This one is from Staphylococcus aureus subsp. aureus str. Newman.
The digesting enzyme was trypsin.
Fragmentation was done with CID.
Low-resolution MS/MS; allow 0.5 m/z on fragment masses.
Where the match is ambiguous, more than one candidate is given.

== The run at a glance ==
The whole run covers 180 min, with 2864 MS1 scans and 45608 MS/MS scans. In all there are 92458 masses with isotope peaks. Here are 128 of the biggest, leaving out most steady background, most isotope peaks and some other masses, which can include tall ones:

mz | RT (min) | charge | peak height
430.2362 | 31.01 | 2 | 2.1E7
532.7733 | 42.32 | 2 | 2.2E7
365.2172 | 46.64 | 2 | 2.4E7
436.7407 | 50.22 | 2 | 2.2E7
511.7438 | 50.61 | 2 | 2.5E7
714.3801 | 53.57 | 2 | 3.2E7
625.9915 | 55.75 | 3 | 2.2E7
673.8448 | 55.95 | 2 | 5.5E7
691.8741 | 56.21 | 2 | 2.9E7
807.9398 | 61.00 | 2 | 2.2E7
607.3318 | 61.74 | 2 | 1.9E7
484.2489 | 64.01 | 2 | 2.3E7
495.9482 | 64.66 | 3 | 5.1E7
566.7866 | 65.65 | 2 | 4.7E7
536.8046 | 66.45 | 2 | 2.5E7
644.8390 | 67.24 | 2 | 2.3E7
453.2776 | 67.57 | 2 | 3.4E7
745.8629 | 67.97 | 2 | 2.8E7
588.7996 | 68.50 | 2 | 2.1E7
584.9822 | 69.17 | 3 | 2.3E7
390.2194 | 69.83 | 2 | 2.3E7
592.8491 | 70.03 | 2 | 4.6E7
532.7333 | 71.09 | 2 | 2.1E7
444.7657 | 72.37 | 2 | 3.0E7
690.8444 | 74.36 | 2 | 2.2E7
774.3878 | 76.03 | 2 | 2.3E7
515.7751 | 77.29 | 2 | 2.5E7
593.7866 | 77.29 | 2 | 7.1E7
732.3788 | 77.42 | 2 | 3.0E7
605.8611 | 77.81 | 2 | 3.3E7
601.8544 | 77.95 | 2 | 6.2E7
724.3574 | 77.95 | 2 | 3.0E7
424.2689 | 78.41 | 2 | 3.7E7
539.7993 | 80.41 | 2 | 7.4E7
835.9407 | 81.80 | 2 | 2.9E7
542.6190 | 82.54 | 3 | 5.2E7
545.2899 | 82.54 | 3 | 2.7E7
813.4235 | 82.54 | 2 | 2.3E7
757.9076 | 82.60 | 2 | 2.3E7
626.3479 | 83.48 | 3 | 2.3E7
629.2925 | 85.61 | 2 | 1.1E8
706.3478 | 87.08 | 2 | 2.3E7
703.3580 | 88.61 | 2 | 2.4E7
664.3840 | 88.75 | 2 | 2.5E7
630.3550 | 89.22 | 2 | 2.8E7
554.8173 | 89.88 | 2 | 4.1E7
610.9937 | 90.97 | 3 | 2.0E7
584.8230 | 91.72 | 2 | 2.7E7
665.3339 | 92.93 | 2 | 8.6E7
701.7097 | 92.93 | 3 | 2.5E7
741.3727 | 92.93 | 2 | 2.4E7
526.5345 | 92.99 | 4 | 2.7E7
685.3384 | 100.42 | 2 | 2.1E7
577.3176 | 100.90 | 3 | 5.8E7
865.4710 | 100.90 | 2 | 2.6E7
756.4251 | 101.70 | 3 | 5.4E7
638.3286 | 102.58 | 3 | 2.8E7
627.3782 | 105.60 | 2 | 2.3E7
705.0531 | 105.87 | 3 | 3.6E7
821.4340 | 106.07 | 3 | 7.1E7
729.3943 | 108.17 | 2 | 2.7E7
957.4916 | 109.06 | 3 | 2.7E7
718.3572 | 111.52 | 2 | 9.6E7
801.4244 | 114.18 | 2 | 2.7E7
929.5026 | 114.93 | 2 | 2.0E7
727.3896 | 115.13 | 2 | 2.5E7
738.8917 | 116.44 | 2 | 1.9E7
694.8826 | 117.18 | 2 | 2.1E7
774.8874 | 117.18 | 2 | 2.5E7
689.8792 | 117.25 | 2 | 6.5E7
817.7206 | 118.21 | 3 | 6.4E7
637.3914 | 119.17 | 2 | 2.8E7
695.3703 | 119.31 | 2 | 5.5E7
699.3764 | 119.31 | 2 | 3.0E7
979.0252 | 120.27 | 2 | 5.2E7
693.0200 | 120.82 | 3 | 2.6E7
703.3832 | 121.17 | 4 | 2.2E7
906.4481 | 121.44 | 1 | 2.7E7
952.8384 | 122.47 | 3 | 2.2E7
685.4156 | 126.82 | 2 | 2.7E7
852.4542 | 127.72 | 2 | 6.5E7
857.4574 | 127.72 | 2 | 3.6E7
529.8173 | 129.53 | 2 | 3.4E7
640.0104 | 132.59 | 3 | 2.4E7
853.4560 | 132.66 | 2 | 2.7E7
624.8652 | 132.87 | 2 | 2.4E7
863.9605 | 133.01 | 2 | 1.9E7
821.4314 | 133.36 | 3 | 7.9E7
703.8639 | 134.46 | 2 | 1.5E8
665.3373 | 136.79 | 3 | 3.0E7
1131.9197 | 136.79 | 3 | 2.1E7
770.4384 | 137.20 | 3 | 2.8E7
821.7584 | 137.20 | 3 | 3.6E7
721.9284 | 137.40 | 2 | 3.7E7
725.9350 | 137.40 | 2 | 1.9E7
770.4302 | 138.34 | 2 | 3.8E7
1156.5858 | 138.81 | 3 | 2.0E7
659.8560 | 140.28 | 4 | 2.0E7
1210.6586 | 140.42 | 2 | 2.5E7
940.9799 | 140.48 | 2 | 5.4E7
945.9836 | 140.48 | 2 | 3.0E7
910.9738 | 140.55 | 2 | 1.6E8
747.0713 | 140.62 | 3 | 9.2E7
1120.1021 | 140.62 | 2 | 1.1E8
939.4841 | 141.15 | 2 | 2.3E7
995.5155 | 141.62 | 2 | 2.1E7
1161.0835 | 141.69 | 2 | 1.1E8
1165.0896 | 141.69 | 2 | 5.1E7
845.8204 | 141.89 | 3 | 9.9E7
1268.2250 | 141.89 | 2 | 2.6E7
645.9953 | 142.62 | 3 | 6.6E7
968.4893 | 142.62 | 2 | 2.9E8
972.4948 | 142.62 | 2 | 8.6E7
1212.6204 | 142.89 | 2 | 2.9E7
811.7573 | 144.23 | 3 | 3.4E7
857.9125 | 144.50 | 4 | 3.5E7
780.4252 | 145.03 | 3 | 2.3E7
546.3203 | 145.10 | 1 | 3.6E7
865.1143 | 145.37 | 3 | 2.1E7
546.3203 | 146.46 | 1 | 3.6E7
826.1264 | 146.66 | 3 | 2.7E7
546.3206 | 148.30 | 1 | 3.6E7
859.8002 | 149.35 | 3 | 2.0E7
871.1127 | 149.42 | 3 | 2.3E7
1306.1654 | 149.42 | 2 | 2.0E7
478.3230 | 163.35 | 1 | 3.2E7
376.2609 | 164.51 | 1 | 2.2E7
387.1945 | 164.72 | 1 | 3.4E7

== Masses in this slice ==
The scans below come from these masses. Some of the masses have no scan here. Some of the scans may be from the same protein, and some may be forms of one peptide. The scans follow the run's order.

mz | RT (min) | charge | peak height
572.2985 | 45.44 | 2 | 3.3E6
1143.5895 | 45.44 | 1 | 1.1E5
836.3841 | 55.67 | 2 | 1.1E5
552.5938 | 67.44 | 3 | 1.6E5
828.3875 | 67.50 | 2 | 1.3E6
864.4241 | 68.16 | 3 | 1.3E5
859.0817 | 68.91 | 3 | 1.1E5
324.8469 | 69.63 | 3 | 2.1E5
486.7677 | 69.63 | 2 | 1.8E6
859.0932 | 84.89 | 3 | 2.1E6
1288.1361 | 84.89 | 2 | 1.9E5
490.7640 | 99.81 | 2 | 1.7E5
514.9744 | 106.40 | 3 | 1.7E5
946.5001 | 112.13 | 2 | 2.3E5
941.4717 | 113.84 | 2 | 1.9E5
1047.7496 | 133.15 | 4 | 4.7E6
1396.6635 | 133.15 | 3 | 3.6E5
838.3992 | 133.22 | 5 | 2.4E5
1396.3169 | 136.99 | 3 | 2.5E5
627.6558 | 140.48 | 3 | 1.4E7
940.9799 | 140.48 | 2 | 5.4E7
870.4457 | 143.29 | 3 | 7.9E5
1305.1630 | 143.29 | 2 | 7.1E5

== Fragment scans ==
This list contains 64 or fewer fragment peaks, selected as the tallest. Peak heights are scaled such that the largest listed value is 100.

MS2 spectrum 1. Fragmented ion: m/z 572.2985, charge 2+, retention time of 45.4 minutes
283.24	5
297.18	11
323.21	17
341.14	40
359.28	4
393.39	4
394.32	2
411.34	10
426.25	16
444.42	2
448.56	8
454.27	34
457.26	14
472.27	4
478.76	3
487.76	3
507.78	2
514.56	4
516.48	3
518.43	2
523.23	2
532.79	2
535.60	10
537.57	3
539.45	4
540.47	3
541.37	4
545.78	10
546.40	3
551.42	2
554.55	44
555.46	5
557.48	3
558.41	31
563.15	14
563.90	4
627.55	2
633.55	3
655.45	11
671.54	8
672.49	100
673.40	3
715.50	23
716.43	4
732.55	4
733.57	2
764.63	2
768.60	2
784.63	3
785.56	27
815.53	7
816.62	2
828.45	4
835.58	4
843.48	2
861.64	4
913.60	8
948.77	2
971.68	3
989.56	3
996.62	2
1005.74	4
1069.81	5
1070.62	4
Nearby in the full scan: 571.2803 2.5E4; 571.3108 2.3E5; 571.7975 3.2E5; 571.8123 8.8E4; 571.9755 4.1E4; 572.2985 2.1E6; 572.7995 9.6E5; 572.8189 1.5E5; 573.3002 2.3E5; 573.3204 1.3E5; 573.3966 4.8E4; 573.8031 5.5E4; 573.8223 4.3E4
Candidates: {"ETQINFQQK(+8.01)": "99%"}
Source protein: UPF0342 protein NWMN_1737 (NWMN_1737, A6QI27)
Peak labels:
283.24	5	y2
297.18	11	unknown
323.21	17	unknown
341.14	40	b3-H2O
359.28	4	b3
393.39	4	unknown
394.32	2	unknown
411.34	10	y3
426.25	16	unknown
444.42	2	unknown
448.56	8	unknown
454.27	34	b4-H2O
457.26	14	y7++
472.27	4	b4
478.76	3	unknown
487.76	3	unknown
507.78	2	unknown
514.56	4	unknown
516.48	3	unknown
518.43	2	unknown
523.23	2	unknown
532.79	2	unknown
535.60	10	unknown
537.57	3	unknown
539.45	4	unknown
540.47	3	unknown
541.37	4	y4-NH3
545.78	10	unknown
546.40	3	unknown
551.42	2	unknown
554.55	44	unknown
555.46	5	unknown
557.48	3	unknown
558.41	31	y4
563.15	14	prec-H2O++
563.90	4	unknown
627.55	2	unknown
633.55	3	unknown
655.45	11	y5-NH3
671.54	8	unknown
672.49	100	y5
673.40	3	y5 iso1
715.50	23	b6-H2O
716.43	4	unknown
732.55	4	unknown
733.57	2	unknown
764.63	2	unknown
768.60	2	y6-NH3
784.63	3	unknown
785.56	27	y6
815.53	7	unknown
816.62	2	unknown
828.45	4	unknown
835.58	4	unknown
843.48	2	b7-H2O
861.64	4	b7
913.60	8	y7
948.77	2	unknown
971.68	3	unknown
989.56	3	b8
996.62	2	y8-H2O
1005.74	4	unknown
1069.81	5	unknown
1070.62	4	unknown

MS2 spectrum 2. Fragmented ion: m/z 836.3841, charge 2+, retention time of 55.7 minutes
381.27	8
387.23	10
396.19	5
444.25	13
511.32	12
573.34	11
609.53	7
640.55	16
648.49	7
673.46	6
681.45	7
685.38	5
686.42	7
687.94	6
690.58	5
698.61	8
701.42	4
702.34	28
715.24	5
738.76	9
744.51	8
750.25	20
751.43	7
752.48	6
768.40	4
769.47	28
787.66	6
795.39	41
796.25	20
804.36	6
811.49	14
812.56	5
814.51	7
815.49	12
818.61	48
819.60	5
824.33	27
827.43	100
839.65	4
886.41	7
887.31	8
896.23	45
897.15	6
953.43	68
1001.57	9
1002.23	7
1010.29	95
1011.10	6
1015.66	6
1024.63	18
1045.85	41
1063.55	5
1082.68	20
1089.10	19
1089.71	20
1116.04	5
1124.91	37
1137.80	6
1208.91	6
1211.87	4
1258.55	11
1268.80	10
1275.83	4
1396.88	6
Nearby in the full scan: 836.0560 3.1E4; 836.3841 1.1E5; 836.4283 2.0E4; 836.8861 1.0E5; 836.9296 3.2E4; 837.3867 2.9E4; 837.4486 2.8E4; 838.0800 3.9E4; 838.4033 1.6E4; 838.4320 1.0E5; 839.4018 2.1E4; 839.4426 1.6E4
Candidates: {"QM(+15.99)QGEEIAEEDLQK(+8.01)": "99%"}
Source protein: UPF0342 protein NWMN_1737 (NWMN_1737, A6QI27)
Peak labels:
381.27	8	unknown
387.23	10	b3-NH3
396.19	5	y3
444.25	13	b4-NH3
511.32	12	y4
573.34	11	b5-NH3
609.53	7	unknown
640.55	16	y5
648.49	7	unknown
673.46	6	unknown
681.45	7	unknown
685.38	5	unknown
686.42	7	unknown
687.94	6	unknown
690.58	5	unknown
698.61	8	unknown
701.42	4	b6-H2O
702.34	28	b6-NH3
715.24	5	unknown
738.76	9	unknown
744.51	8	unknown
750.25	20	unknown
751.43	7	unknown
752.48	6	unknown
768.40	4	unknown
769.47	28	y6
787.66	6	unknown
795.39	41	unknown
796.25	20	unknown
804.36	6	a7
811.49	14	unknown
812.56	5	unknown
814.51	7	b7-H2O
815.49	12	b7-NH3
818.61	48	unknown
819.60	5	unknown
824.33	27	unknown
827.43	100	prec-H2O++
839.65	4	unknown
886.41	7	b8-NH3
887.31	8	unknown
896.23	45	unknown
897.15	6	unknown
953.43	68	y8
1001.57	9	unknown
1002.23	7	unknown
1010.29	95	unknown
1011.10	6	unknown
1015.66	6	unknown
1024.63	18	unknown
1045.85	41	unknown
1063.55	5	unknown
1082.68	20	y9
1089.10	19	unknown
1089.71	20	unknown
1116.04	5	unknown
1124.91	37	unknown
1137.80	6	unknown
1208.91	6	unknown
1211.87	4	unknown
1258.55	11	b11-H2O
1268.80	10	y11
1275.83	4	unknown
1396.88	6	y12

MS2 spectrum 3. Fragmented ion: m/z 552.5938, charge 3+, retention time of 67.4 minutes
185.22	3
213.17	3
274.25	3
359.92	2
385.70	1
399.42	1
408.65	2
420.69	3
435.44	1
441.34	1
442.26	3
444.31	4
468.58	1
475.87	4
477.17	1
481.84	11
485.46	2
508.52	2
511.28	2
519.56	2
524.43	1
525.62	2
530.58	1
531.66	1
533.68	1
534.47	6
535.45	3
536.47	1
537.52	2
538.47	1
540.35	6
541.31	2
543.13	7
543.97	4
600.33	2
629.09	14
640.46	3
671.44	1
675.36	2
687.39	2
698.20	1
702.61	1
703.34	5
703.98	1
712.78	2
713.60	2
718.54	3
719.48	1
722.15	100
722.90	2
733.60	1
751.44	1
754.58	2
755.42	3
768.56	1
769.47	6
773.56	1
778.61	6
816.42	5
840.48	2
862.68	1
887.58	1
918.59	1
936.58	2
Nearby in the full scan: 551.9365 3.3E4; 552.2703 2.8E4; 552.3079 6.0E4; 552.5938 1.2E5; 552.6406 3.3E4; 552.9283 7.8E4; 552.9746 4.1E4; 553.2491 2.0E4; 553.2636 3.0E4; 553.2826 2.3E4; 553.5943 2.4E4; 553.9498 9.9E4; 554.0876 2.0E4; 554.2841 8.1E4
Against scan 2, this peptide measures about 15.99 Da lighter. Recurring here: scan 2's y4, y5 and y6.
Candidates: {"QMQGEEIAEEDLQK(+8.01)": "85%", "something unlisted": "15%"}
Source protein: UPF0342 protein NWMN_1737 (NWMN_1737, A6QI27)
Peak labels:
185.22	3	unknown
213.17	3	unknown
274.25	3	unknown
359.92	2	unknown
385.70	1	unknown
399.42	1	unknown
408.65	2	b7++
420.69	3	y7++
435.44	1	unknown
441.34	1	unknown
442.26	3	unknown
444.31	4	b8++
468.58	1	unknown
475.87	4	unknown
477.17	1	unknown
481.84	11	unknown
485.46	2	unknown
508.52	2	unknown
511.28	2	y4
519.56	2	unknown
524.43	1	unknown
525.62	2	unknown
530.58	1	unknown
531.66	1	unknown
533.68	1	unknown
534.47	6	unknown
535.45	3	unknown
536.47	1	unknown
537.52	2	unknown
538.47	1	unknown
540.35	6	unknown
541.31	2	unknown
543.13	7	unknown
543.97	4	unknown
600.33	2	unknown
629.09	14	unknown
640.46	3	y5
671.44	1	unknown
675.36	2	a6
687.39	2	unknown
698.20	1	unknown
702.61	1	unknown
703.34	5	b6
703.98	1	unknown
712.78	2	unknown
713.60	2	unknown
718.54	3	unknown
719.48	1	unknown
722.15	100	unknown
722.90	2	unknown
733.60	1	unknown
751.44	1	unknown
754.58	2	unknown
755.42	3	y13-H2O++
768.56	1	unknown
769.47	6	y6
773.56	1	unknown
778.61	6	unknown
816.42	5	b7
840.48	2	y7
862.68	1	unknown
887.58	1	unknown
918.59	1	unknown
936.58	2	unknown

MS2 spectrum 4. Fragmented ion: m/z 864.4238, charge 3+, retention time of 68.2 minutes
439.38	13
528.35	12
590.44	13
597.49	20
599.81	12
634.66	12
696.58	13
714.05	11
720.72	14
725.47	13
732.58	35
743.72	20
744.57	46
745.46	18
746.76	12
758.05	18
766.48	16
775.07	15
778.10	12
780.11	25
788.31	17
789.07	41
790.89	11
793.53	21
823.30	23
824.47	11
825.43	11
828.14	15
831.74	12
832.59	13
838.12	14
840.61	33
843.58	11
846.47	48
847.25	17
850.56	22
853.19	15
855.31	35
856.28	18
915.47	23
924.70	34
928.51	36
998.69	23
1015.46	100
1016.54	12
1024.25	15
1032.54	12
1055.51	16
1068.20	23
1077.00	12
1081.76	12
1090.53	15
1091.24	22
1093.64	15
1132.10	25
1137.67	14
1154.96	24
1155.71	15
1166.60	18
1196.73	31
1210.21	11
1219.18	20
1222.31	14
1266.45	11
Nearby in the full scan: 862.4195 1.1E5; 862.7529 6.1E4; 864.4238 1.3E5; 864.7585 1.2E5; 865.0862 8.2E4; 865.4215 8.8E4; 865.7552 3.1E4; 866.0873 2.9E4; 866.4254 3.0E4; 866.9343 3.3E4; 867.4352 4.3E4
Candidates: {"AQEQAQAIEK(+8.01)DENISALM(+15.99)NAEQK(+8.01)": "99%"}
Source protein: UPF0342 protein NWMN_1737 (NWMN_1737, A6QI27)
Peak labels:
439.38	13	b4-H2O
528.35	12	b5
590.44	13	unknown
597.49	20	y5
599.81	12	unknown
634.66	12	unknown
696.58	13	unknown
714.05	11	unknown
720.72	14	unknown
725.47	13	unknown
732.58	35	b13++
743.72	20	unknown
744.57	46	y6
745.46	18	y6 iso1
746.76	12	unknown
758.05	18	unknown
766.48	16	unknown
775.07	15	unknown
778.10	12	unknown
780.11	25	unknown
788.31	17	unknown
789.07	41	b14++
790.89	11	unknown
793.53	21	unknown
823.30	23	unknown
824.47	11	unknown
825.43	11	unknown
828.14	15	unknown
831.74	12	unknown
832.59	13	b15++
838.12	14	unknown
840.61	33	b8
843.58	11	unknown
846.47	48	unknown
847.25	17	unknown
850.56	22	unknown
853.19	15	unknown
855.31	35	unknown
856.28	18	unknown
915.47	23	unknown
924.70	34	b17++
928.51	36	y8
998.69	23	unknown
1015.46	100	y9
1016.54	12	y9 iso1
1024.25	15	unknown
1032.54	12	y18++
1055.51	16	unknown
1068.20	23	y19++
1077.00	12	unknown
1081.76	12	unknown
1090.53	15	unknown
1091.24	22	unknown
1093.64	15	unknown
1132.10	25	y20++
1137.67	14	unknown
1154.96	24	unknown
1155.71	15	unknown
1166.60	18	unknown
1196.73	31	y21++
1210.21	11	unknown
1219.18	20	b22++
1222.31	14	unknown
1266.45	11	unknown

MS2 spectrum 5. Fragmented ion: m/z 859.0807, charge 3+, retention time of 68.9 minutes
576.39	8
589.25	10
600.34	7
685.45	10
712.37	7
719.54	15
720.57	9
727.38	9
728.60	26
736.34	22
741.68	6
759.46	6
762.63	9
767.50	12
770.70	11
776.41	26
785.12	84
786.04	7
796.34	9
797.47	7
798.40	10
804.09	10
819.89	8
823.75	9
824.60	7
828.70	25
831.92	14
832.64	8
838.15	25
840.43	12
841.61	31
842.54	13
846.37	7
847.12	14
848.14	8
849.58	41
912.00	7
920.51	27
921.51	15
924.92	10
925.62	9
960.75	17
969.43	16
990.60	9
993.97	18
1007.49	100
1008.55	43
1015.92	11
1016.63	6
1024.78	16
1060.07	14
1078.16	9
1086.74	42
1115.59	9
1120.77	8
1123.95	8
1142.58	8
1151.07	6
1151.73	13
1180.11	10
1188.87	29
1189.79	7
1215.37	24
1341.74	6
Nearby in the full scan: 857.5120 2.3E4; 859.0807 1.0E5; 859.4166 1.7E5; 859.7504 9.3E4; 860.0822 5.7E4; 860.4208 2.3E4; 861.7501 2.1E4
Against scan 4, this peptide measures about 16.03 Da lighter. The peaks in common include that scan's b8. Shifted by that mass, divided by the ion's charge: that scan's y18++ to 1024.78, y19++ to 1060.07, y21++ to 1188.87.
Candidates: {"AQEQAQAIEKDENISALM(+15.99)NAEQK": "99%"}
Source protein: UPF0342 protein NWMN_1737 (NWMN_1737, A6QI27)
Peak labels:
576.39	8	unknown
589.25	10	y5
600.34	7	unknown
685.45	10	unknown
712.37	7	unknown
719.54	15	b13-H2O++
720.57	9	unknown
727.38	9	b7
728.60	26	b13++
736.34	22	y6
741.68	6	unknown
759.46	6	unknown
762.63	9	unknown
767.50	12	unknown
770.70	11	unknown
776.41	26	unknown
785.12	84	b14++
786.04	7	unknown
796.34	9	unknown
797.47	7	unknown
798.40	10	unknown
804.09	10	y14++
819.89	8	unknown
823.75	9	unknown
824.60	7	unknown
828.70	25	b15++
831.92	14	unknown
832.64	8	unknown
838.15	25	unknown
840.43	12	b8
841.61	31	unknown
842.54	13	unknown
846.37	7	unknown
847.12	14	unknown
848.14	8	unknown
849.58	41	y7
912.00	7	unknown
920.51	27	y8
921.51	15	y8 iso1
924.92	10	y16++
925.62	9	unknown
960.75	17	y17++
969.43	16	b9
990.60	9	unknown
993.97	18	b18++
1007.49	100	y9
1008.55	43	y9 iso1
1015.92	11	unknown
1016.63	6	unknown
1024.78	16	y18++
1060.07	14	y19++
1078.16	9	unknown
1086.74	42	b20++
1115.59	9	unknown
1120.77	8	unknown
1123.95	8	unknown
1142.58	8	unknown
1151.07	6	b21++
1151.73	13	unknown
1180.11	10	unknown
1188.87	29	y21++
1189.79	7	unknown
1215.37	24	b22++
1341.74	6	b12

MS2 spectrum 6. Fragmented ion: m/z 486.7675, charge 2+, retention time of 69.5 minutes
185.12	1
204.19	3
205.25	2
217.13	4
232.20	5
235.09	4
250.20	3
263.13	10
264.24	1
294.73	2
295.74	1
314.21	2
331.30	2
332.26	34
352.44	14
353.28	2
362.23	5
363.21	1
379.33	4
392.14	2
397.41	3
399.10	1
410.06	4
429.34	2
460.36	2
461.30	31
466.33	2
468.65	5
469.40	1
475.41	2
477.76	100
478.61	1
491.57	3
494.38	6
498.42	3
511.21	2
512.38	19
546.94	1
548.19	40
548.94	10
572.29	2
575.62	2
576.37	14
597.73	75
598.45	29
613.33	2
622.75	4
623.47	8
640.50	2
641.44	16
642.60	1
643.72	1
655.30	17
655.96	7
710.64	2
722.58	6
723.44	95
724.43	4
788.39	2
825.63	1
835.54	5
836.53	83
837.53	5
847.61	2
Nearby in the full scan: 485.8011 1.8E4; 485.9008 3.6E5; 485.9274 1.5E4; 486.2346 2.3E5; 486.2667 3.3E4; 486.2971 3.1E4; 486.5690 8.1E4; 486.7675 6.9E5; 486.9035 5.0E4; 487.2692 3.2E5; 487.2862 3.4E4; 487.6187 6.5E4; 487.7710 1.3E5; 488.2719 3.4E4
Candidates: {"K(+8.01)LFDEFR(+10.01)": "99%"}
Source protein: UPF0342 protein NWMN_1737 (NWMN_1737, A6QI27)
Peak labels:
185.12	1	unknown
204.19	3	unknown
205.25	2	unknown
217.13	4	unknown
232.20	5	b2-H2O
235.09	4	unknown
250.20	3	b2
263.13	10	unknown
264.24	1	unknown
294.73	2	unknown
295.74	1	unknown
314.21	2	unknown
331.30	2	unknown
332.26	34	y2
352.44	14	unknown
353.28	2	unknown
362.23	5	y5++
363.21	1	unknown
379.33	4	b3-H2O
392.14	2	unknown
397.41	3	b3
399.10	1	unknown
410.06	4	unknown
429.34	2	unknown
460.36	2	unknown
461.30	31	y3
466.33	2	unknown
468.65	5	unknown
469.40	1	unknown
475.41	2	unknown
477.76	100	prec-H2O++
478.61	1	unknown
491.57	3	unknown
494.38	6	b4-H2O
498.42	3	unknown
511.21	2	unknown
512.38	19	b4
546.94	1	unknown
548.19	40	unknown
548.94	10	unknown
572.29	2	unknown
575.62	2	unknown
576.37	14	y4
597.73	75	unknown
598.45	29	unknown
613.33	2	unknown
622.75	4	unknown
623.47	8	b5-H2O
640.50	2	unknown
641.44	16	b5
642.60	1	b5 iso1
643.72	1	unknown
655.30	17	unknown
655.96	7	unknown
710.64	2	unknown
722.58	6	unknown
723.44	95	y5
724.43	4	y5 iso1
788.39	2	b6
825.63	1	unknown
835.54	5	unknown
836.53	83	y6
837.53	5	y6 iso1
847.61	2	unknown

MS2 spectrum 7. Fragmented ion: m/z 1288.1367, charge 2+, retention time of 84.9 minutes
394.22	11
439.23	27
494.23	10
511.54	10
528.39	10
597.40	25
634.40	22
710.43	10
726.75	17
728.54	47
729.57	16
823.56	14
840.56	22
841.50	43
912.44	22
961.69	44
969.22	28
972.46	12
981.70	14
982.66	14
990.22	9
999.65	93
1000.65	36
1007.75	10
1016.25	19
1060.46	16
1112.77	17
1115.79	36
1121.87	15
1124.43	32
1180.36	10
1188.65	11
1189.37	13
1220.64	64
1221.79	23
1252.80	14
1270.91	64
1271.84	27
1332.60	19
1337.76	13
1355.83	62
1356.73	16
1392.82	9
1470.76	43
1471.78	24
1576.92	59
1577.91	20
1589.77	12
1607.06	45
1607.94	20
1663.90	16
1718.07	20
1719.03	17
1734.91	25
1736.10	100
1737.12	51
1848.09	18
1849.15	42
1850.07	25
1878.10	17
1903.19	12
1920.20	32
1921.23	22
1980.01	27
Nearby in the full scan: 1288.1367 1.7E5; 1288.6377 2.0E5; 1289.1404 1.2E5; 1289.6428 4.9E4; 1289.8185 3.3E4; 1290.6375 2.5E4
Against scan 4, this peptide measures about 15.99 Da lighter. The peaks in common include that scan's b5, b8 and y5. Moved by the same mass, divided by the ion's charge: scan 4's y6 to 728.54, y8 to 912.44, y9 to 999.65, y19++ to 1060.46, y20++ to 1124.43.
Candidates: {"AQEQAQAIEK(+8.01)DENISALMNAEQK(+8.01)": "99%"}
Source protein: UPF0342 protein NWMN_1737 (NWMN_1737, A6QI27)
Peak labels:
394.22	11	unknown
439.23	27	b4-H2O
494.23	10	unknown
511.54	10	b5-NH3
528.39	10	b5
597.40	25	y5
634.40	22	unknown
710.43	10	b7-NH3 or y6-H2O
726.75	17	unknown
728.54	47	y6
729.57	16	y6 iso1
823.56	14	b8-NH3 or y7-H2O
840.56	22	b8
841.50	43	y7
912.44	22	y8
961.69	44	unknown
969.22	28	unknown
972.46	12	unknown
981.70	14	unknown
982.66	14	y9-NH3
990.22	9	b18++
999.65	93	y9
1000.65	36	y9 iso1
1007.75	10	unknown
1016.25	19	unknown
1060.46	16	y19++
1112.77	17	y10
1115.79	36	unknown
1121.87	15	unknown
1124.43	32	y20++
1180.36	10	unknown
1188.65	11	y21++
1189.37	13	unknown
1220.64	64	b11
1221.79	23	b11 iso1
1252.80	14	y22++
1270.91	64	unknown
1271.84	27	unknown
1332.60	19	unknown
1337.76	13	y12-H2O
1355.83	62	y12
1356.73	16	y12 iso1
1392.82	9	unknown
1470.76	43	y13
1471.78	24	y13 iso1
1576.92	59	b14
1577.91	20	b14 iso1
1589.77	12	unknown
1607.06	45	y14
1607.94	20	y14 iso1
1663.90	16	b15
1718.07	20	y15-H2O or b16-NH3
1719.03	17	unknown
1734.91	25	b16
1736.10	100	y15
1737.12	51	y15 iso1
1848.09	18	b17
1849.15	42	y16
1850.07	25	y16 iso1
1878.10	17	unknown
1903.19	12	y17-NH3
1920.20	32	y17
1921.23	22	y17 iso1
1980.01	27	unknown

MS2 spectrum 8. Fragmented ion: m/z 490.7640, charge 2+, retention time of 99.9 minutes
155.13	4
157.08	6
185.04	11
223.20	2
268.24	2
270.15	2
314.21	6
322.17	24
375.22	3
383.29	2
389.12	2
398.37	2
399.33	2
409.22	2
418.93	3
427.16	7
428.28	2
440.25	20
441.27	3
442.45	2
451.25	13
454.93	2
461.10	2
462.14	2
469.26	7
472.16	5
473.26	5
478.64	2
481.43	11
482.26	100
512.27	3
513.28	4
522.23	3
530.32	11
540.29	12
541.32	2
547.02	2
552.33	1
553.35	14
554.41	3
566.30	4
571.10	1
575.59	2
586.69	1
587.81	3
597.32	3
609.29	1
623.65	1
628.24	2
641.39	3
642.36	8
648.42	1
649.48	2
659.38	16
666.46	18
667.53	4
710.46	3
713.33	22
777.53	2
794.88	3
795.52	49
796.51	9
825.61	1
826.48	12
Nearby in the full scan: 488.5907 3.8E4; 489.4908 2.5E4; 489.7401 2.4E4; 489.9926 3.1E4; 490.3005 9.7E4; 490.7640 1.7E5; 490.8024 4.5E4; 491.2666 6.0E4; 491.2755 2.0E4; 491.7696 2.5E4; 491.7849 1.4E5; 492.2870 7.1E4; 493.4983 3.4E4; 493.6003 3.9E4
Candidates: {"(+26.02)-KLFDEFR": "80%", "something unlisted": "20%"}
Source protein: UPF0342 protein NWMN_1737 (NWMN_1737, A6QI27), if the peptide is right
Peak labels:
155.13	4	b1
157.08	6	y1-H2O
185.04	11	unknown
223.20	2	unknown
268.24	2	unknown
270.15	2	unknown
314.21	6	unknown
322.17	24	y2
375.22	3	unknown
383.29	2	unknown
389.12	2	unknown
398.37	2	b3-NH3
399.33	2	unknown
409.22	2	unknown
418.93	3	unknown
427.16	7	unknown
428.28	2	unknown
440.25	20	unknown
441.27	3	unknown
442.45	2	unknown
451.25	13	y3
454.93	2	unknown
461.10	2	unknown
462.14	2	unknown
469.26	7	unknown
472.16	5	unknown
473.26	5	unknown
478.64	2	unknown
481.43	11	unknown
482.26	100	unknown
512.27	3	b4-H2O
513.28	4	b4-NH3
522.23	3	unknown
530.32	11	b4
540.29	12	unknown
541.32	2	unknown
547.02	2	unknown
552.33	1	unknown
553.35	14	unknown
554.41	3	unknown
566.30	4	y4
571.10	1	unknown
575.59	2	unknown
586.69	1	unknown
587.81	3	unknown
597.32	3	unknown
609.29	1	unknown
623.65	1	unknown
628.24	2	unknown
641.39	3	b5-H2O
642.36	8	b5-NH3
648.42	1	unknown
649.48	2	unknown
659.38	16	b5
666.46	18	unknown
667.53	4	unknown
710.46	3	unknown
713.33	22	y5
777.53	2	unknown
794.88	3	unknown
795.52	49	unknown
796.51	9	unknown
825.61	1	unknown
826.48	12	y6

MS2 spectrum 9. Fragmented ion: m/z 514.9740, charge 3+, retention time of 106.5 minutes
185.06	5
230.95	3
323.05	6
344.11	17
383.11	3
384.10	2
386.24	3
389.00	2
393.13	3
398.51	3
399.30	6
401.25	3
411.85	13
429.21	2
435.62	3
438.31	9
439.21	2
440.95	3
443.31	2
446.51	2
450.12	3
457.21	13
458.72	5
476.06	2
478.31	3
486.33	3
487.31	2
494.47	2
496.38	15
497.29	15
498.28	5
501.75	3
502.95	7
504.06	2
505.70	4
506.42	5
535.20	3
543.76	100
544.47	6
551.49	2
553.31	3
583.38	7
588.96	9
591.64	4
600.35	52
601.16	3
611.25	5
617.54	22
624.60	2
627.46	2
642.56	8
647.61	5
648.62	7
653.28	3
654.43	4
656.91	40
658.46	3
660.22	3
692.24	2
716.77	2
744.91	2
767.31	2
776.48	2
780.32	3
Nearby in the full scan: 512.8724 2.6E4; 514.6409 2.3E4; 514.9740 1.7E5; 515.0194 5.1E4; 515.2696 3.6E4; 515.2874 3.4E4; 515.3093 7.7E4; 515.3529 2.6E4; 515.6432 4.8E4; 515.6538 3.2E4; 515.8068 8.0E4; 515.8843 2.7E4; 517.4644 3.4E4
Candidates: {"DDLLGLK(+8.01)ENVIIGK(+8.01)": "99%"}
Source protein: DNA-directed RNA polymerase subunit beta' (rpoC, P60284)
Peak labels:
185.06	5	unknown
230.95	3	b2
323.05	6	unknown
344.11	17	b3
383.11	3	unknown
384.10	2	unknown
386.24	3	unknown
389.00	2	unknown
393.13	3	unknown
398.51	3	unknown
399.30	6	unknown
401.25	3	unknown
411.85	13	unknown
429.21	2	unknown
435.62	3	unknown
438.31	9	y4
439.21	2	unknown
440.95	3	unknown
443.31	2	unknown
446.51	2	unknown
450.12	3	unknown
457.21	13	b4
458.72	5	unknown
476.06	2	unknown
478.31	3	unknown
486.33	3	unknown
487.31	2	unknown
494.47	2	unknown
496.38	15	b5-H2O
497.29	15	unknown
498.28	5	unknown
501.75	3	unknown
502.95	7	unknown
504.06	2	unknown
505.70	4	unknown
506.42	5	unknown
535.20	3	unknown
543.76	100	y10++
544.47	6	unknown
551.49	2	unknown
553.31	3	unknown
583.38	7	unknown
588.96	9	unknown
591.64	4	unknown
600.35	52	y11++
601.16	3	unknown
611.25	5	unknown
617.54	22	unknown
624.60	2	unknown
627.46	2	b6
642.56	8	unknown
647.61	5	unknown
648.62	7	unknown
653.28	3	unknown
654.43	4	unknown
656.91	40	y12++
658.46	3	unknown
660.22	3	unknown
692.24	2	unknown
716.77	2	unknown
744.91	2	unknown
767.31	2	unknown
776.48	2	unknown
780.32	3	unknown

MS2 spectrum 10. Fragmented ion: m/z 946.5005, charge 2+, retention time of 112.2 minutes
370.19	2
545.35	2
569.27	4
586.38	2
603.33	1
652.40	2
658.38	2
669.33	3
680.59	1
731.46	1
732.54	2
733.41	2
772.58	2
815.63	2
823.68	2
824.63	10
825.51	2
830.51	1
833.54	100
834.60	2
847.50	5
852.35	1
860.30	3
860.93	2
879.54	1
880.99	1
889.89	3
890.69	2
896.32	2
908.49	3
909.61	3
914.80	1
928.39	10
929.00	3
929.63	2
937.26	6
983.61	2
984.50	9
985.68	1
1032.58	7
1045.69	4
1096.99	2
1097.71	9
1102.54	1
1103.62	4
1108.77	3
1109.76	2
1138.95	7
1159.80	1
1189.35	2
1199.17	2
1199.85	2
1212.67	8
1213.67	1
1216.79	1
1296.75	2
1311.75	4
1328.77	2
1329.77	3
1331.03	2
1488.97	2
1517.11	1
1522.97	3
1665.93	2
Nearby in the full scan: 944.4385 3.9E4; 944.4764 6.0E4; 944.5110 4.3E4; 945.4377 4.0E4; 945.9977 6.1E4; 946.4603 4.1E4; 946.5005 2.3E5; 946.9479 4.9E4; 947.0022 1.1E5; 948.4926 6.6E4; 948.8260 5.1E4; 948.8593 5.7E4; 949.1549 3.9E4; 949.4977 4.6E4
Candidates: {"LLPGSLVDIHNFTDANR(+10.01)": "99%"}
Source protein: DNA-directed RNA polymerase subunit beta' (rpoC, P60284)
Peak labels:
370.19	2	unknown
545.35	2	unknown
569.27	4	y5-NH3
586.38	2	y5
603.33	1	unknown
652.40	2	unknown
658.38	2	unknown
669.33	3	unknown
680.59	1	unknown
731.46	1	unknown
732.54	2	unknown
733.41	2	unknown
772.58	2	unknown
815.63	2	unknown
823.68	2	unknown
824.63	10	y15-H2O++
825.51	2	unknown
830.51	1	unknown
833.54	100	y15++
834.60	2	unknown
847.50	5	y7
852.35	1	unknown
860.30	3	unknown
860.93	2	unknown
879.54	1	unknown
880.99	1	unknown
889.89	3	unknown
890.69	2	unknown
896.32	2	unknown
908.49	3	unknown
909.61	3	unknown
914.80	1	unknown
928.39	10	unknown
929.00	3	unknown
929.63	2	unknown
937.26	6	unknown
983.61	2	unknown
984.50	9	y8
985.68	1	y8 iso1
1032.58	7	unknown
1045.69	4	b10
1096.99	2	unknown
1097.71	9	y9
1102.54	1	unknown
1103.62	4	unknown
1108.77	3	unknown
1109.76	2	unknown
1138.95	7	unknown
1159.80	1	unknown
1189.35	2	unknown
1199.17	2	unknown
1199.85	2	unknown
1212.67	8	y10
1213.67	1	y10 iso1
1216.79	1	unknown
1296.75	2	unknown
1311.75	4	y11
1328.77	2	unknown
1329.77	3	unknown
1331.03	2	unknown
1488.97	2	unknown
1517.11	1	unknown
1522.97	3	b14
1665.93	2	unknown

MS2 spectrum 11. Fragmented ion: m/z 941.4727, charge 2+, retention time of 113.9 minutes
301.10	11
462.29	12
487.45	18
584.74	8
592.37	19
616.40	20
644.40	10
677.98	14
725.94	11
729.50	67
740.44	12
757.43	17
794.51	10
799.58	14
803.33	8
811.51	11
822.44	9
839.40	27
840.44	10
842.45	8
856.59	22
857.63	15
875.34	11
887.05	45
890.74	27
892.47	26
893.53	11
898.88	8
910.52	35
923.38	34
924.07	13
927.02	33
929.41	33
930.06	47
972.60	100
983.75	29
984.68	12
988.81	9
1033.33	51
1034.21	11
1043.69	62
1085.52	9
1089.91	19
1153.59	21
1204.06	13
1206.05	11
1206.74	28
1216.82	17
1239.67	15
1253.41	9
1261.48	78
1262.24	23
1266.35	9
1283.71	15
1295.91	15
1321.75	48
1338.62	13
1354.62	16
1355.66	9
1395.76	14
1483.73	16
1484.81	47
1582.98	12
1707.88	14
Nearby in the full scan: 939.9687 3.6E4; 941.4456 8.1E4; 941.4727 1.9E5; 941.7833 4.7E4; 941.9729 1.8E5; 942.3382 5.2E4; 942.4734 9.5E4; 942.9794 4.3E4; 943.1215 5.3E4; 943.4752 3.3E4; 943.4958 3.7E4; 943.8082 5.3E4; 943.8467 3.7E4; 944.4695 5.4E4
Candidates: {"AVNLYDYAN(+0.98)QLEQALR": "95%"}
Source protein: UPF0342 protein NWMN_1737 (NWMN_1737, A6QI27)
Peak labels:
301.10	11	unknown
462.29	12	unknown
487.45	18	y4
584.74	8	unknown
592.37	19	unknown
616.40	20	y5
644.40	10	unknown
677.98	14	unknown
725.94	11	unknown
729.50	67	y6
740.44	12	unknown
757.43	17	unknown
794.51	10	unknown
799.58	14	y13++
803.33	8	unknown
811.51	11	a7
822.44	9	b7-NH3
839.40	27	b7
840.44	10	b7 iso1
842.45	8	unknown
856.59	22	y14++
857.63	15	unknown
875.34	11	unknown
887.05	45	unknown
890.74	27	unknown
892.47	26	b8-H2O
893.53	11	unknown
898.88	8	unknown
910.52	35	b8
923.38	34	unknown
924.07	13	unknown
927.02	33	unknown
929.41	33	unknown
930.06	47	unknown
972.60	100	y8
983.75	29	unknown
984.68	12	unknown
988.81	9	unknown
1033.33	51	unknown
1034.21	11	unknown
1043.69	62	y9
1085.52	9	unknown
1089.91	19	unknown
1153.59	21	b10
1204.06	13	unknown
1206.05	11	unknown
1206.74	28	y10
1216.82	17	unknown
1239.67	15	unknown
1253.41	9	unknown
1261.48	78	unknown
1262.24	23	unknown
1266.35	9	unknown
1283.71	15	unknown
1295.91	15	unknown
1321.75	48	y11
1338.62	13	unknown
1354.62	16	unknown
1355.66	9	unknown
1395.76	14	b12
1483.73	16	unknown
1484.81	47	y12
1582.98	12	unknown
1707.88	14	b15

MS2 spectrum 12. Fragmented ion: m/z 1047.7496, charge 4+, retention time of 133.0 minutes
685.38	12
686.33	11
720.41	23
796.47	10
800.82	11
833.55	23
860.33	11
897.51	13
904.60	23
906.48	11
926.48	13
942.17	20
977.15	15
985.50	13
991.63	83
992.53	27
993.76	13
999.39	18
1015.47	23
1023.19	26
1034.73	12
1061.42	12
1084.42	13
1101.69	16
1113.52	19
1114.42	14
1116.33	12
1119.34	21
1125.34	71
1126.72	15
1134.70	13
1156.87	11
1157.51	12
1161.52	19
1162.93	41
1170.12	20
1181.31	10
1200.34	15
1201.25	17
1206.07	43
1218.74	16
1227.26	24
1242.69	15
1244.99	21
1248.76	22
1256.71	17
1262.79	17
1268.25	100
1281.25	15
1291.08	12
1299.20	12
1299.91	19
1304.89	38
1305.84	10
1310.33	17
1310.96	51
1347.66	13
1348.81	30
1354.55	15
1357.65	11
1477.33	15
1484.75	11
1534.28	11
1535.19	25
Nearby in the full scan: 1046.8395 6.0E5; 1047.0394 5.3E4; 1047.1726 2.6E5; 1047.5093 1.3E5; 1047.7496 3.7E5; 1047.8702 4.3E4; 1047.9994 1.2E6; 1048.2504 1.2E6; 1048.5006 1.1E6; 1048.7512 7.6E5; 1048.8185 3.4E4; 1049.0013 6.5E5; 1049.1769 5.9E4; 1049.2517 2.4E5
Candidates: {"QMQGEEIAEEDLQKAQEQAQAIEKDENISALMNAEQK": "99%"}
Source protein: UPF0342 protein NWMN_1737 (NWMN_1737, A6QI27)
Peak labels:
685.38	12	b6-H2O
686.33	11	unknown
720.41	23	y6
796.47	10	unknown
800.82	11	unknown
833.55	23	y7
860.33	11	unknown
897.51	13	unknown
904.60	23	y8
906.48	11	unknown
926.48	13	unknown
942.17	20	unknown
977.15	15	unknown
985.50	13	unknown
991.63	83	y9
992.53	27	y9 iso1
993.76	13	unknown
999.39	18	unknown
1015.47	23	unknown
1023.19	26	unknown
1034.73	12	unknown
1061.42	12	unknown
1084.42	13	unknown
1101.69	16	unknown
1113.52	19	unknown
1114.42	14	unknown
1116.33	12	y20++
1119.34	21	unknown
1125.34	71	y30+++
1126.72	15	unknown
1134.70	13	unknown
1156.87	11	unknown
1157.51	12	unknown
1161.52	19	unknown
1162.93	41	y31+++
1170.12	20	unknown
1181.31	10	unknown
1200.34	15	unknown
1201.25	17	unknown
1206.07	43	y32+++
1218.74	16	y11
1227.26	24	unknown
1242.69	15	unknown
1244.99	21	y22++
1248.76	22	unknown
1256.71	17	unknown
1262.79	17	unknown
1268.25	100	unknown
1281.25	15	unknown
1291.08	12	unknown
1299.20	12	unknown
1299.91	19	b23++
1304.89	38	unknown
1305.84	10	unknown
1310.33	17	unknown
1310.96	51	unknown
1347.66	13	y12
1348.81	30	unknown
1354.55	15	unknown
1357.65	11	unknown
1477.33	15	unknown
1484.75	11	b13-NH3
1534.28	11	unknown
1535.19	25	unknown

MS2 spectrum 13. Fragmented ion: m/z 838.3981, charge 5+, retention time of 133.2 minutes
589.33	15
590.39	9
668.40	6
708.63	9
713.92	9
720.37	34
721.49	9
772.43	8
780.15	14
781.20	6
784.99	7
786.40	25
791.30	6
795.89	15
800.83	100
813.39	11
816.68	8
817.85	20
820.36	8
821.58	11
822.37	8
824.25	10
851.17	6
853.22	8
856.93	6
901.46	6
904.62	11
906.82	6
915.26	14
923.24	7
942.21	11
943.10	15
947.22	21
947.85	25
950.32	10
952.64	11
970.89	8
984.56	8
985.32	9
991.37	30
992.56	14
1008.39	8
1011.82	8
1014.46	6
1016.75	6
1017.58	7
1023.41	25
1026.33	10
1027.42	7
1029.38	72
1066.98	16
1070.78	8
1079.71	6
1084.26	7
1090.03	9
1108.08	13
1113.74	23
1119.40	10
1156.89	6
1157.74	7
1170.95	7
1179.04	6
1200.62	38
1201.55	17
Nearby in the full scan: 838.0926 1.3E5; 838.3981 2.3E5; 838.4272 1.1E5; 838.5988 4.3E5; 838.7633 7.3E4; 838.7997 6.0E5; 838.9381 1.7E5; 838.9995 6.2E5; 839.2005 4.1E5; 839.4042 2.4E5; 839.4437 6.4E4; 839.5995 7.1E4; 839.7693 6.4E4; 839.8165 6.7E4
Same neutral mass as scan 12, at another charge and at about the same time. Shared peaks include scan 12's y6, y8 and y9.
Candidates: {"QMQGEEIAEEDLQKAQEQAQAIEKDENISALMNAEQK": "90%"}
Source protein: UPF0342 protein NWMN_1737 (NWMN_1737, A6QI27)
Peak labels:
589.33	15	y5
590.39	9	unknown
668.40	6	unknown
708.63	9	unknown
713.92	9	unknown
720.37	34	y6
721.49	9	y6 iso1
772.43	8	unknown
780.15	14	unknown
781.20	6	unknown
784.99	7	unknown
786.40	25	unknown
791.30	6	unknown
795.89	15	unknown
800.83	100	unknown
813.39	11	unknown
816.68	8	unknown
817.85	20	unknown
820.36	8	unknown
821.58	11	unknown
822.37	8	unknown
824.25	10	unknown
851.17	6	unknown
853.22	8	unknown
856.93	6	unknown
901.46	6	unknown
904.62	11	y8
906.82	6	unknown
915.26	14	unknown
923.24	7	unknown
942.21	11	unknown
943.10	15	unknown
947.22	21	unknown
947.85	25	unknown
950.32	10	unknown
952.64	11	y17++
970.89	8	unknown
984.56	8	unknown
985.32	9	unknown
991.37	30	y9
992.56	14	y9 iso1
1008.39	8	unknown
1011.82	8	unknown
1014.46	6	unknown
1016.75	6	unknown
1017.58	7	unknown
1023.41	25	unknown
1026.33	10	unknown
1027.42	7	unknown
1029.38	72	unknown
1066.98	16	unknown
1070.78	8	unknown
1079.71	6	unknown
1084.26	7	unknown
1090.03	9	unknown
1108.08	13	unknown
1113.74	23	unknown
1119.40	10	unknown
1156.89	6	unknown
1157.74	7	unknown
1170.95	7	unknown
1179.04	6	unknown
1200.62	38	b32+++ or y11-H2O
1201.55	17	unknown

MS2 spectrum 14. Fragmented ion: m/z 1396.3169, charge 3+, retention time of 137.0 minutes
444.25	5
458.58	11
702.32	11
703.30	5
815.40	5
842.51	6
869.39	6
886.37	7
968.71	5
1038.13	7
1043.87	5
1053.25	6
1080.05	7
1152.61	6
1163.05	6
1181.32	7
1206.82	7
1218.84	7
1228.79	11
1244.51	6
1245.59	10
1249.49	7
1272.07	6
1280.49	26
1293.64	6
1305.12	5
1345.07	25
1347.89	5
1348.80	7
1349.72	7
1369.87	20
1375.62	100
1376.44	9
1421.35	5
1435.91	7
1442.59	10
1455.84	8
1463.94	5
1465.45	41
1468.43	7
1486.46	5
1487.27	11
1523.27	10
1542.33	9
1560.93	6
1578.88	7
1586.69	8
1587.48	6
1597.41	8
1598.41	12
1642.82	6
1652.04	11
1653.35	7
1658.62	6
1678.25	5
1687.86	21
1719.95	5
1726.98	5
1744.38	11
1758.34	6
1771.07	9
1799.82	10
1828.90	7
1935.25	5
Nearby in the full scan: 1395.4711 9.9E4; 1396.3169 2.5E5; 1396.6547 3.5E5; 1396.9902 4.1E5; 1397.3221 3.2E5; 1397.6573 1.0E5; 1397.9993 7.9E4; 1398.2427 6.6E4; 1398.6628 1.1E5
Candidates: {"(-17.03)-QM(+15.99)QGEEIAEEDLQKAQEQAQAIEKDENISALMNAEQK": "90%"}
Source protein: UPF0342 protein NWMN_1737 (NWMN_1737, A6QI27)
Peak labels:
444.25	5	b4
458.58	11	unknown
702.32	11	b6 or y6-H2O
703.30	5	unknown
815.40	5	unknown
842.51	6	unknown
869.39	6	b8-NH3
886.37	7	b8
968.71	5	unknown
1038.13	7	unknown
1043.87	5	unknown
1053.25	6	unknown
1080.05	7	unknown
1152.61	6	unknown
1163.05	6	unknown
1181.32	7	unknown
1206.82	7	unknown
1218.84	7	unknown
1228.79	11	unknown
1244.51	6	y22++
1245.59	10	unknown
1249.49	7	unknown
1272.07	6	unknown
1280.49	26	y23++
1293.64	6	unknown
1305.12	5	unknown
1345.07	25	unknown
1347.89	5	unknown
1348.80	7	unknown
1349.72	7	unknown
1369.87	20	unknown
1375.62	100	unknown
1376.44	9	unknown
1421.35	5	unknown
1435.91	7	unknown
1442.59	10	unknown
1455.84	8	y26-H2O++
1463.94	5	unknown
1465.45	41	unknown
1468.43	7	unknown
1486.46	5	unknown
1487.27	11	unknown
1523.27	10	unknown
1542.33	9	b27++
1560.93	6	unknown
1578.88	7	unknown
1586.69	8	y28++
1587.48	6	unknown
1597.41	8	unknown
1598.41	12	unknown
1642.82	6	unknown
1652.04	11	unknown
1653.35	7	unknown
1658.62	6	unknown
1678.25	5	unknown
1687.86	21	unknown
1719.95	5	y15
1726.98	5	unknown
1744.38	11	unknown
1758.34	6	unknown
1771.07	9	unknown
1799.82	10	b32++ or a16
1828.90	7	unknown
1935.25	5	unknown

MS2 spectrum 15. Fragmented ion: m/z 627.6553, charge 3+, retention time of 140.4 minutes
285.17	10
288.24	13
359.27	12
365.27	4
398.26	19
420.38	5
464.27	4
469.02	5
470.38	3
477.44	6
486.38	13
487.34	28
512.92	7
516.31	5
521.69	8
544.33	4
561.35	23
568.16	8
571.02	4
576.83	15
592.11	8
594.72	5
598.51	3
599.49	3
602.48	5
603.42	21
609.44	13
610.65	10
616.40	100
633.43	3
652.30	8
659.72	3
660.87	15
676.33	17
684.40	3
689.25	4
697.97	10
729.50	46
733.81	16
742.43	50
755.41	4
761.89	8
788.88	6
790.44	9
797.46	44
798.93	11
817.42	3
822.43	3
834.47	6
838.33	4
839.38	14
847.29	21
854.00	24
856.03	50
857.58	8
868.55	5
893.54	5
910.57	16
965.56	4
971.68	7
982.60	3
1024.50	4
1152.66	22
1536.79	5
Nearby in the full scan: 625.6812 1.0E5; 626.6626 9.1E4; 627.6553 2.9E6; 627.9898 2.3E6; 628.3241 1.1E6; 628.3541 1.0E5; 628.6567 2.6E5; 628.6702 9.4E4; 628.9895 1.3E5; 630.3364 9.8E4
Compared with scan 11, the neutral mass is about 0.99 Da lighter. Recurring here: scan 11's b7, b8, y4, y5 and y6.
Candidates: {"AVNLYDYANQLEQALR": "99%"}
Source protein: UPF0342 protein NWMN_1737 (NWMN_1737, A6QI27)
Peak labels:
285.17	10	b3
288.24	13	y2
359.27	12	y3
365.27	4	y6++
398.26	19	b4
420.38	5	unknown
464.27	4	unknown
469.02	5	unknown
470.38	3	y4-NH3
477.44	6	y8-H2O++
486.38	13	y8++
487.34	28	y4
512.92	7	unknown
516.31	5	unknown
521.69	8	y9++
544.33	4	b5-NH3
561.35	23	b5
568.16	8	unknown
571.02	4	unknown
576.83	15	b10++
592.11	8	unknown
594.72	5	unknown
598.51	3	unknown
599.49	3	unknown
602.48	5	unknown
603.42	21	y10++
609.44	13	unknown
610.65	10	unknown
616.40	100	y5
633.43	3	b11++
652.30	8	unknown
659.72	3	unknown
660.87	15	y11++
676.33	17	b6
684.40	3	unknown
689.25	4	unknown
697.97	10	b12++
729.50	46	y6
733.81	16	unknown
742.43	50	y12++
755.41	4	unknown
761.89	8	b13++
788.88	6	unknown
790.44	9	unknown
797.46	44	b14++
798.93	11	y13++
817.42	3	unknown
822.43	3	b7-NH3
834.47	6	unknown
838.33	4	unknown
839.38	14	b7
847.29	21	unknown
854.00	24	b15++
856.03	50	y14++
857.58	8	y7
868.55	5	unknown
893.54	5	b8-NH3
910.57	16	b8
965.56	4	unknown
971.68	7	y8
982.60	3	unknown
1024.50	4	b9
1152.66	22	b10
1536.79	5	unknown

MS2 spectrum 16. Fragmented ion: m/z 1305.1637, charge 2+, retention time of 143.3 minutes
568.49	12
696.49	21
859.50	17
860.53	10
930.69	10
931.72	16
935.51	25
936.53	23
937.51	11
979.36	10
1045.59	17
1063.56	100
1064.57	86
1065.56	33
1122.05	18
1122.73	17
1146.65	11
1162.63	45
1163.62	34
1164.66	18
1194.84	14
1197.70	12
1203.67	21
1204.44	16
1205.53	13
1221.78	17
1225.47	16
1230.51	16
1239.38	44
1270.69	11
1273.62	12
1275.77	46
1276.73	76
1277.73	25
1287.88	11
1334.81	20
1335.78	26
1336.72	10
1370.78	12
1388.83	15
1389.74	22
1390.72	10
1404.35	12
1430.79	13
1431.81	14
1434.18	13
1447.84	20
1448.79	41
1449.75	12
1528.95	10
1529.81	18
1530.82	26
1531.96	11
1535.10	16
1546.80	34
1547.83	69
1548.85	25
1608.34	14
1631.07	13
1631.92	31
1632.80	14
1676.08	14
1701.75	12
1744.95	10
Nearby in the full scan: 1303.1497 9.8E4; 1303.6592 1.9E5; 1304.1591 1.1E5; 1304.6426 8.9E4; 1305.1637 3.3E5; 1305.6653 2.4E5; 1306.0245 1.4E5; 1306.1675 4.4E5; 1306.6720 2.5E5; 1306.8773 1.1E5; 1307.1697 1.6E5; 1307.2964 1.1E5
Candidates: {"M(+15.99)SQVFQEINQIIVKPLDEIYAD": "90%"}
Source protein: UPF0342 protein NWMN_1737 (NWMN_1737, A6QI27)
Peak labels:
568.49	12	unknown
696.49	21	unknown
859.50	17	unknown
860.53	10	unknown
930.69	10	unknown
931.72	16	unknown
935.51	25	y8
936.53	23	unknown
937.51	11	unknown
979.36	10	unknown
1045.59	17	y9-H2O
1063.56	100	y9
1064.57	86	y9 iso1
1065.56	33	unknown
1122.05	18	unknown
1122.73	17	unknown
1146.65	11	unknown
1162.63	45	y10
1163.62	34	y10 iso1
1164.66	18	unknown
1194.84	14	unknown
1197.70	12	unknown
1203.67	21	b10-H2O
1204.44	16	unknown
1205.53	13	unknown
1221.78	17	unknown
1225.47	16	unknown
1230.51	16	unknown
1239.38	44	unknown
1270.69	11	unknown
1273.62	12	unknown
1275.77	46	y11
1276.73	76	unknown
1277.73	25	unknown
1287.88	11	unknown
1334.81	20	b11
1335.78	26	unknown
1336.72	10	unknown
1370.78	12	y12-H2O
1388.83	15	y12
1389.74	22	unknown
1390.72	10	unknown
1404.35	12	unknown
1430.79	13	b12-NH3
1431.81	14	b12-NH3 iso1
1434.18	13	unknown
1447.84	20	b12
1448.79	41	unknown
1449.75	12	unknown
1528.95	10	unknown
1529.81	18	b13-NH3
1530.82	26	unknown
1531.96	11	unknown
1535.10	16	unknown
1546.80	34	b13
1547.83	69	unknown
1548.85	25	unknown
1608.34	14	unknown
1631.07	13	y14
1631.92	31	unknown
1632.80	14	unknown
1676.08	14	unknown
1701.75	12	unknown
1744.95	10	unknown

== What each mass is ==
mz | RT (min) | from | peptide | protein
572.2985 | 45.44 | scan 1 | ETQINFQQK(+8.01) | NWMN_1737
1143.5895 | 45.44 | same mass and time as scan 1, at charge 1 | ETQINFQQK(+8.01) | NWMN_1737
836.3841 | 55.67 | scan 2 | QM(+15.99)QGEEIAEEDLQK(+8.01) | NWMN_1737
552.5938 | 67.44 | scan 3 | QMQGEEIAEEDLQK(+8.01) | NWMN_1737
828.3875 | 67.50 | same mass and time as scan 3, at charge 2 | QMQGEEIAEEDLQK(+8.01) | NWMN_1737
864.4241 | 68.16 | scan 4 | AQEQAQAIEK(+8.01)DENISALM(+15.99)NAEQK(+8.01) | NWMN_1737
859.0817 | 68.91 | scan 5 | AQEQAQAIEKDENISALM(+15.99)NAEQK | NWMN_1737
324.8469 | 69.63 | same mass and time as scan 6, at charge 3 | K(+8.01)LFDEFR(+10.01) | NWMN_1737
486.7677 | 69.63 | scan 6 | K(+8.01)LFDEFR(+10.01) | NWMN_1737
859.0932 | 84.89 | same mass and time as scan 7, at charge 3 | AQEQAQAIEK(+8.01)DENISALMNAEQK(+8.01) | NWMN_1737
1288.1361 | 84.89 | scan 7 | AQEQAQAIEK(+8.01)DENISALMNAEQK(+8.01) | NWMN_1737
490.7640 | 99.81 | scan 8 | (+26.02)-KLFDEFR (uncertain) | NWMN_1737, if the peptide is right
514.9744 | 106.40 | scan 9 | DDLLGLK(+8.01)ENVIIGK(+8.01) | rpoC
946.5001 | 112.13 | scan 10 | LLPGSLVDIHNFTDANR(+10.01) | rpoC
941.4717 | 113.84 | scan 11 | AVNLYDYAN(+0.98)QLEQALR | NWMN_1737
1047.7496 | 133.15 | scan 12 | QMQGEEIAEEDLQKAQEQAQAIEKDENISALMNAEQK | NWMN_1737
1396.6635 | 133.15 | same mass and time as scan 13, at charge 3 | QMQGEEIAEEDLQKAQEQAQAIEKDENISALMNAEQK | NWMN_1737
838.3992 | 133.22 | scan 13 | QMQGEEIAEEDLQKAQEQAQAIEKDENISALMNAEQK | NWMN_1737
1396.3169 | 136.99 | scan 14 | (-17.03)-QM(+15.99)QGEEIAEEDLQKAQEQAQAIEKDENISALMNAEQK | NWMN_1737
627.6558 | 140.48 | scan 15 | AVNLYDYANQLEQALR | NWMN_1737
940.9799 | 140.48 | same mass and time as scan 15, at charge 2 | AVNLYDYANQLEQALR | NWMN_1737
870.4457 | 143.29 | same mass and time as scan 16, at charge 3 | M(+15.99)SQVFQEINQIIVKPLDEIYAD | NWMN_1737
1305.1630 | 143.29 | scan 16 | M(+15.99)SQVFQEINQIIVKPLDEIYAD | NWMN_1737

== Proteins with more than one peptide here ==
- Scans 1, 2, 3, 4, 5, 6, 7, 11, 12, 13, 14, 15 and 16: 7 peptides of UPF0342 protein NWMN_1737 (NWMN_1737, A6QI27). These scans cover residues 2-17 and 40-114 of its 114 residues. Scan 8 may belong here too.
- Scans 9 and 10: 2 peptides of DNA-directed RNA polymerase subunit beta' (rpoC, P60284). These scans cover residues 1092-1108 and 1160-1173 of its 1207 residues.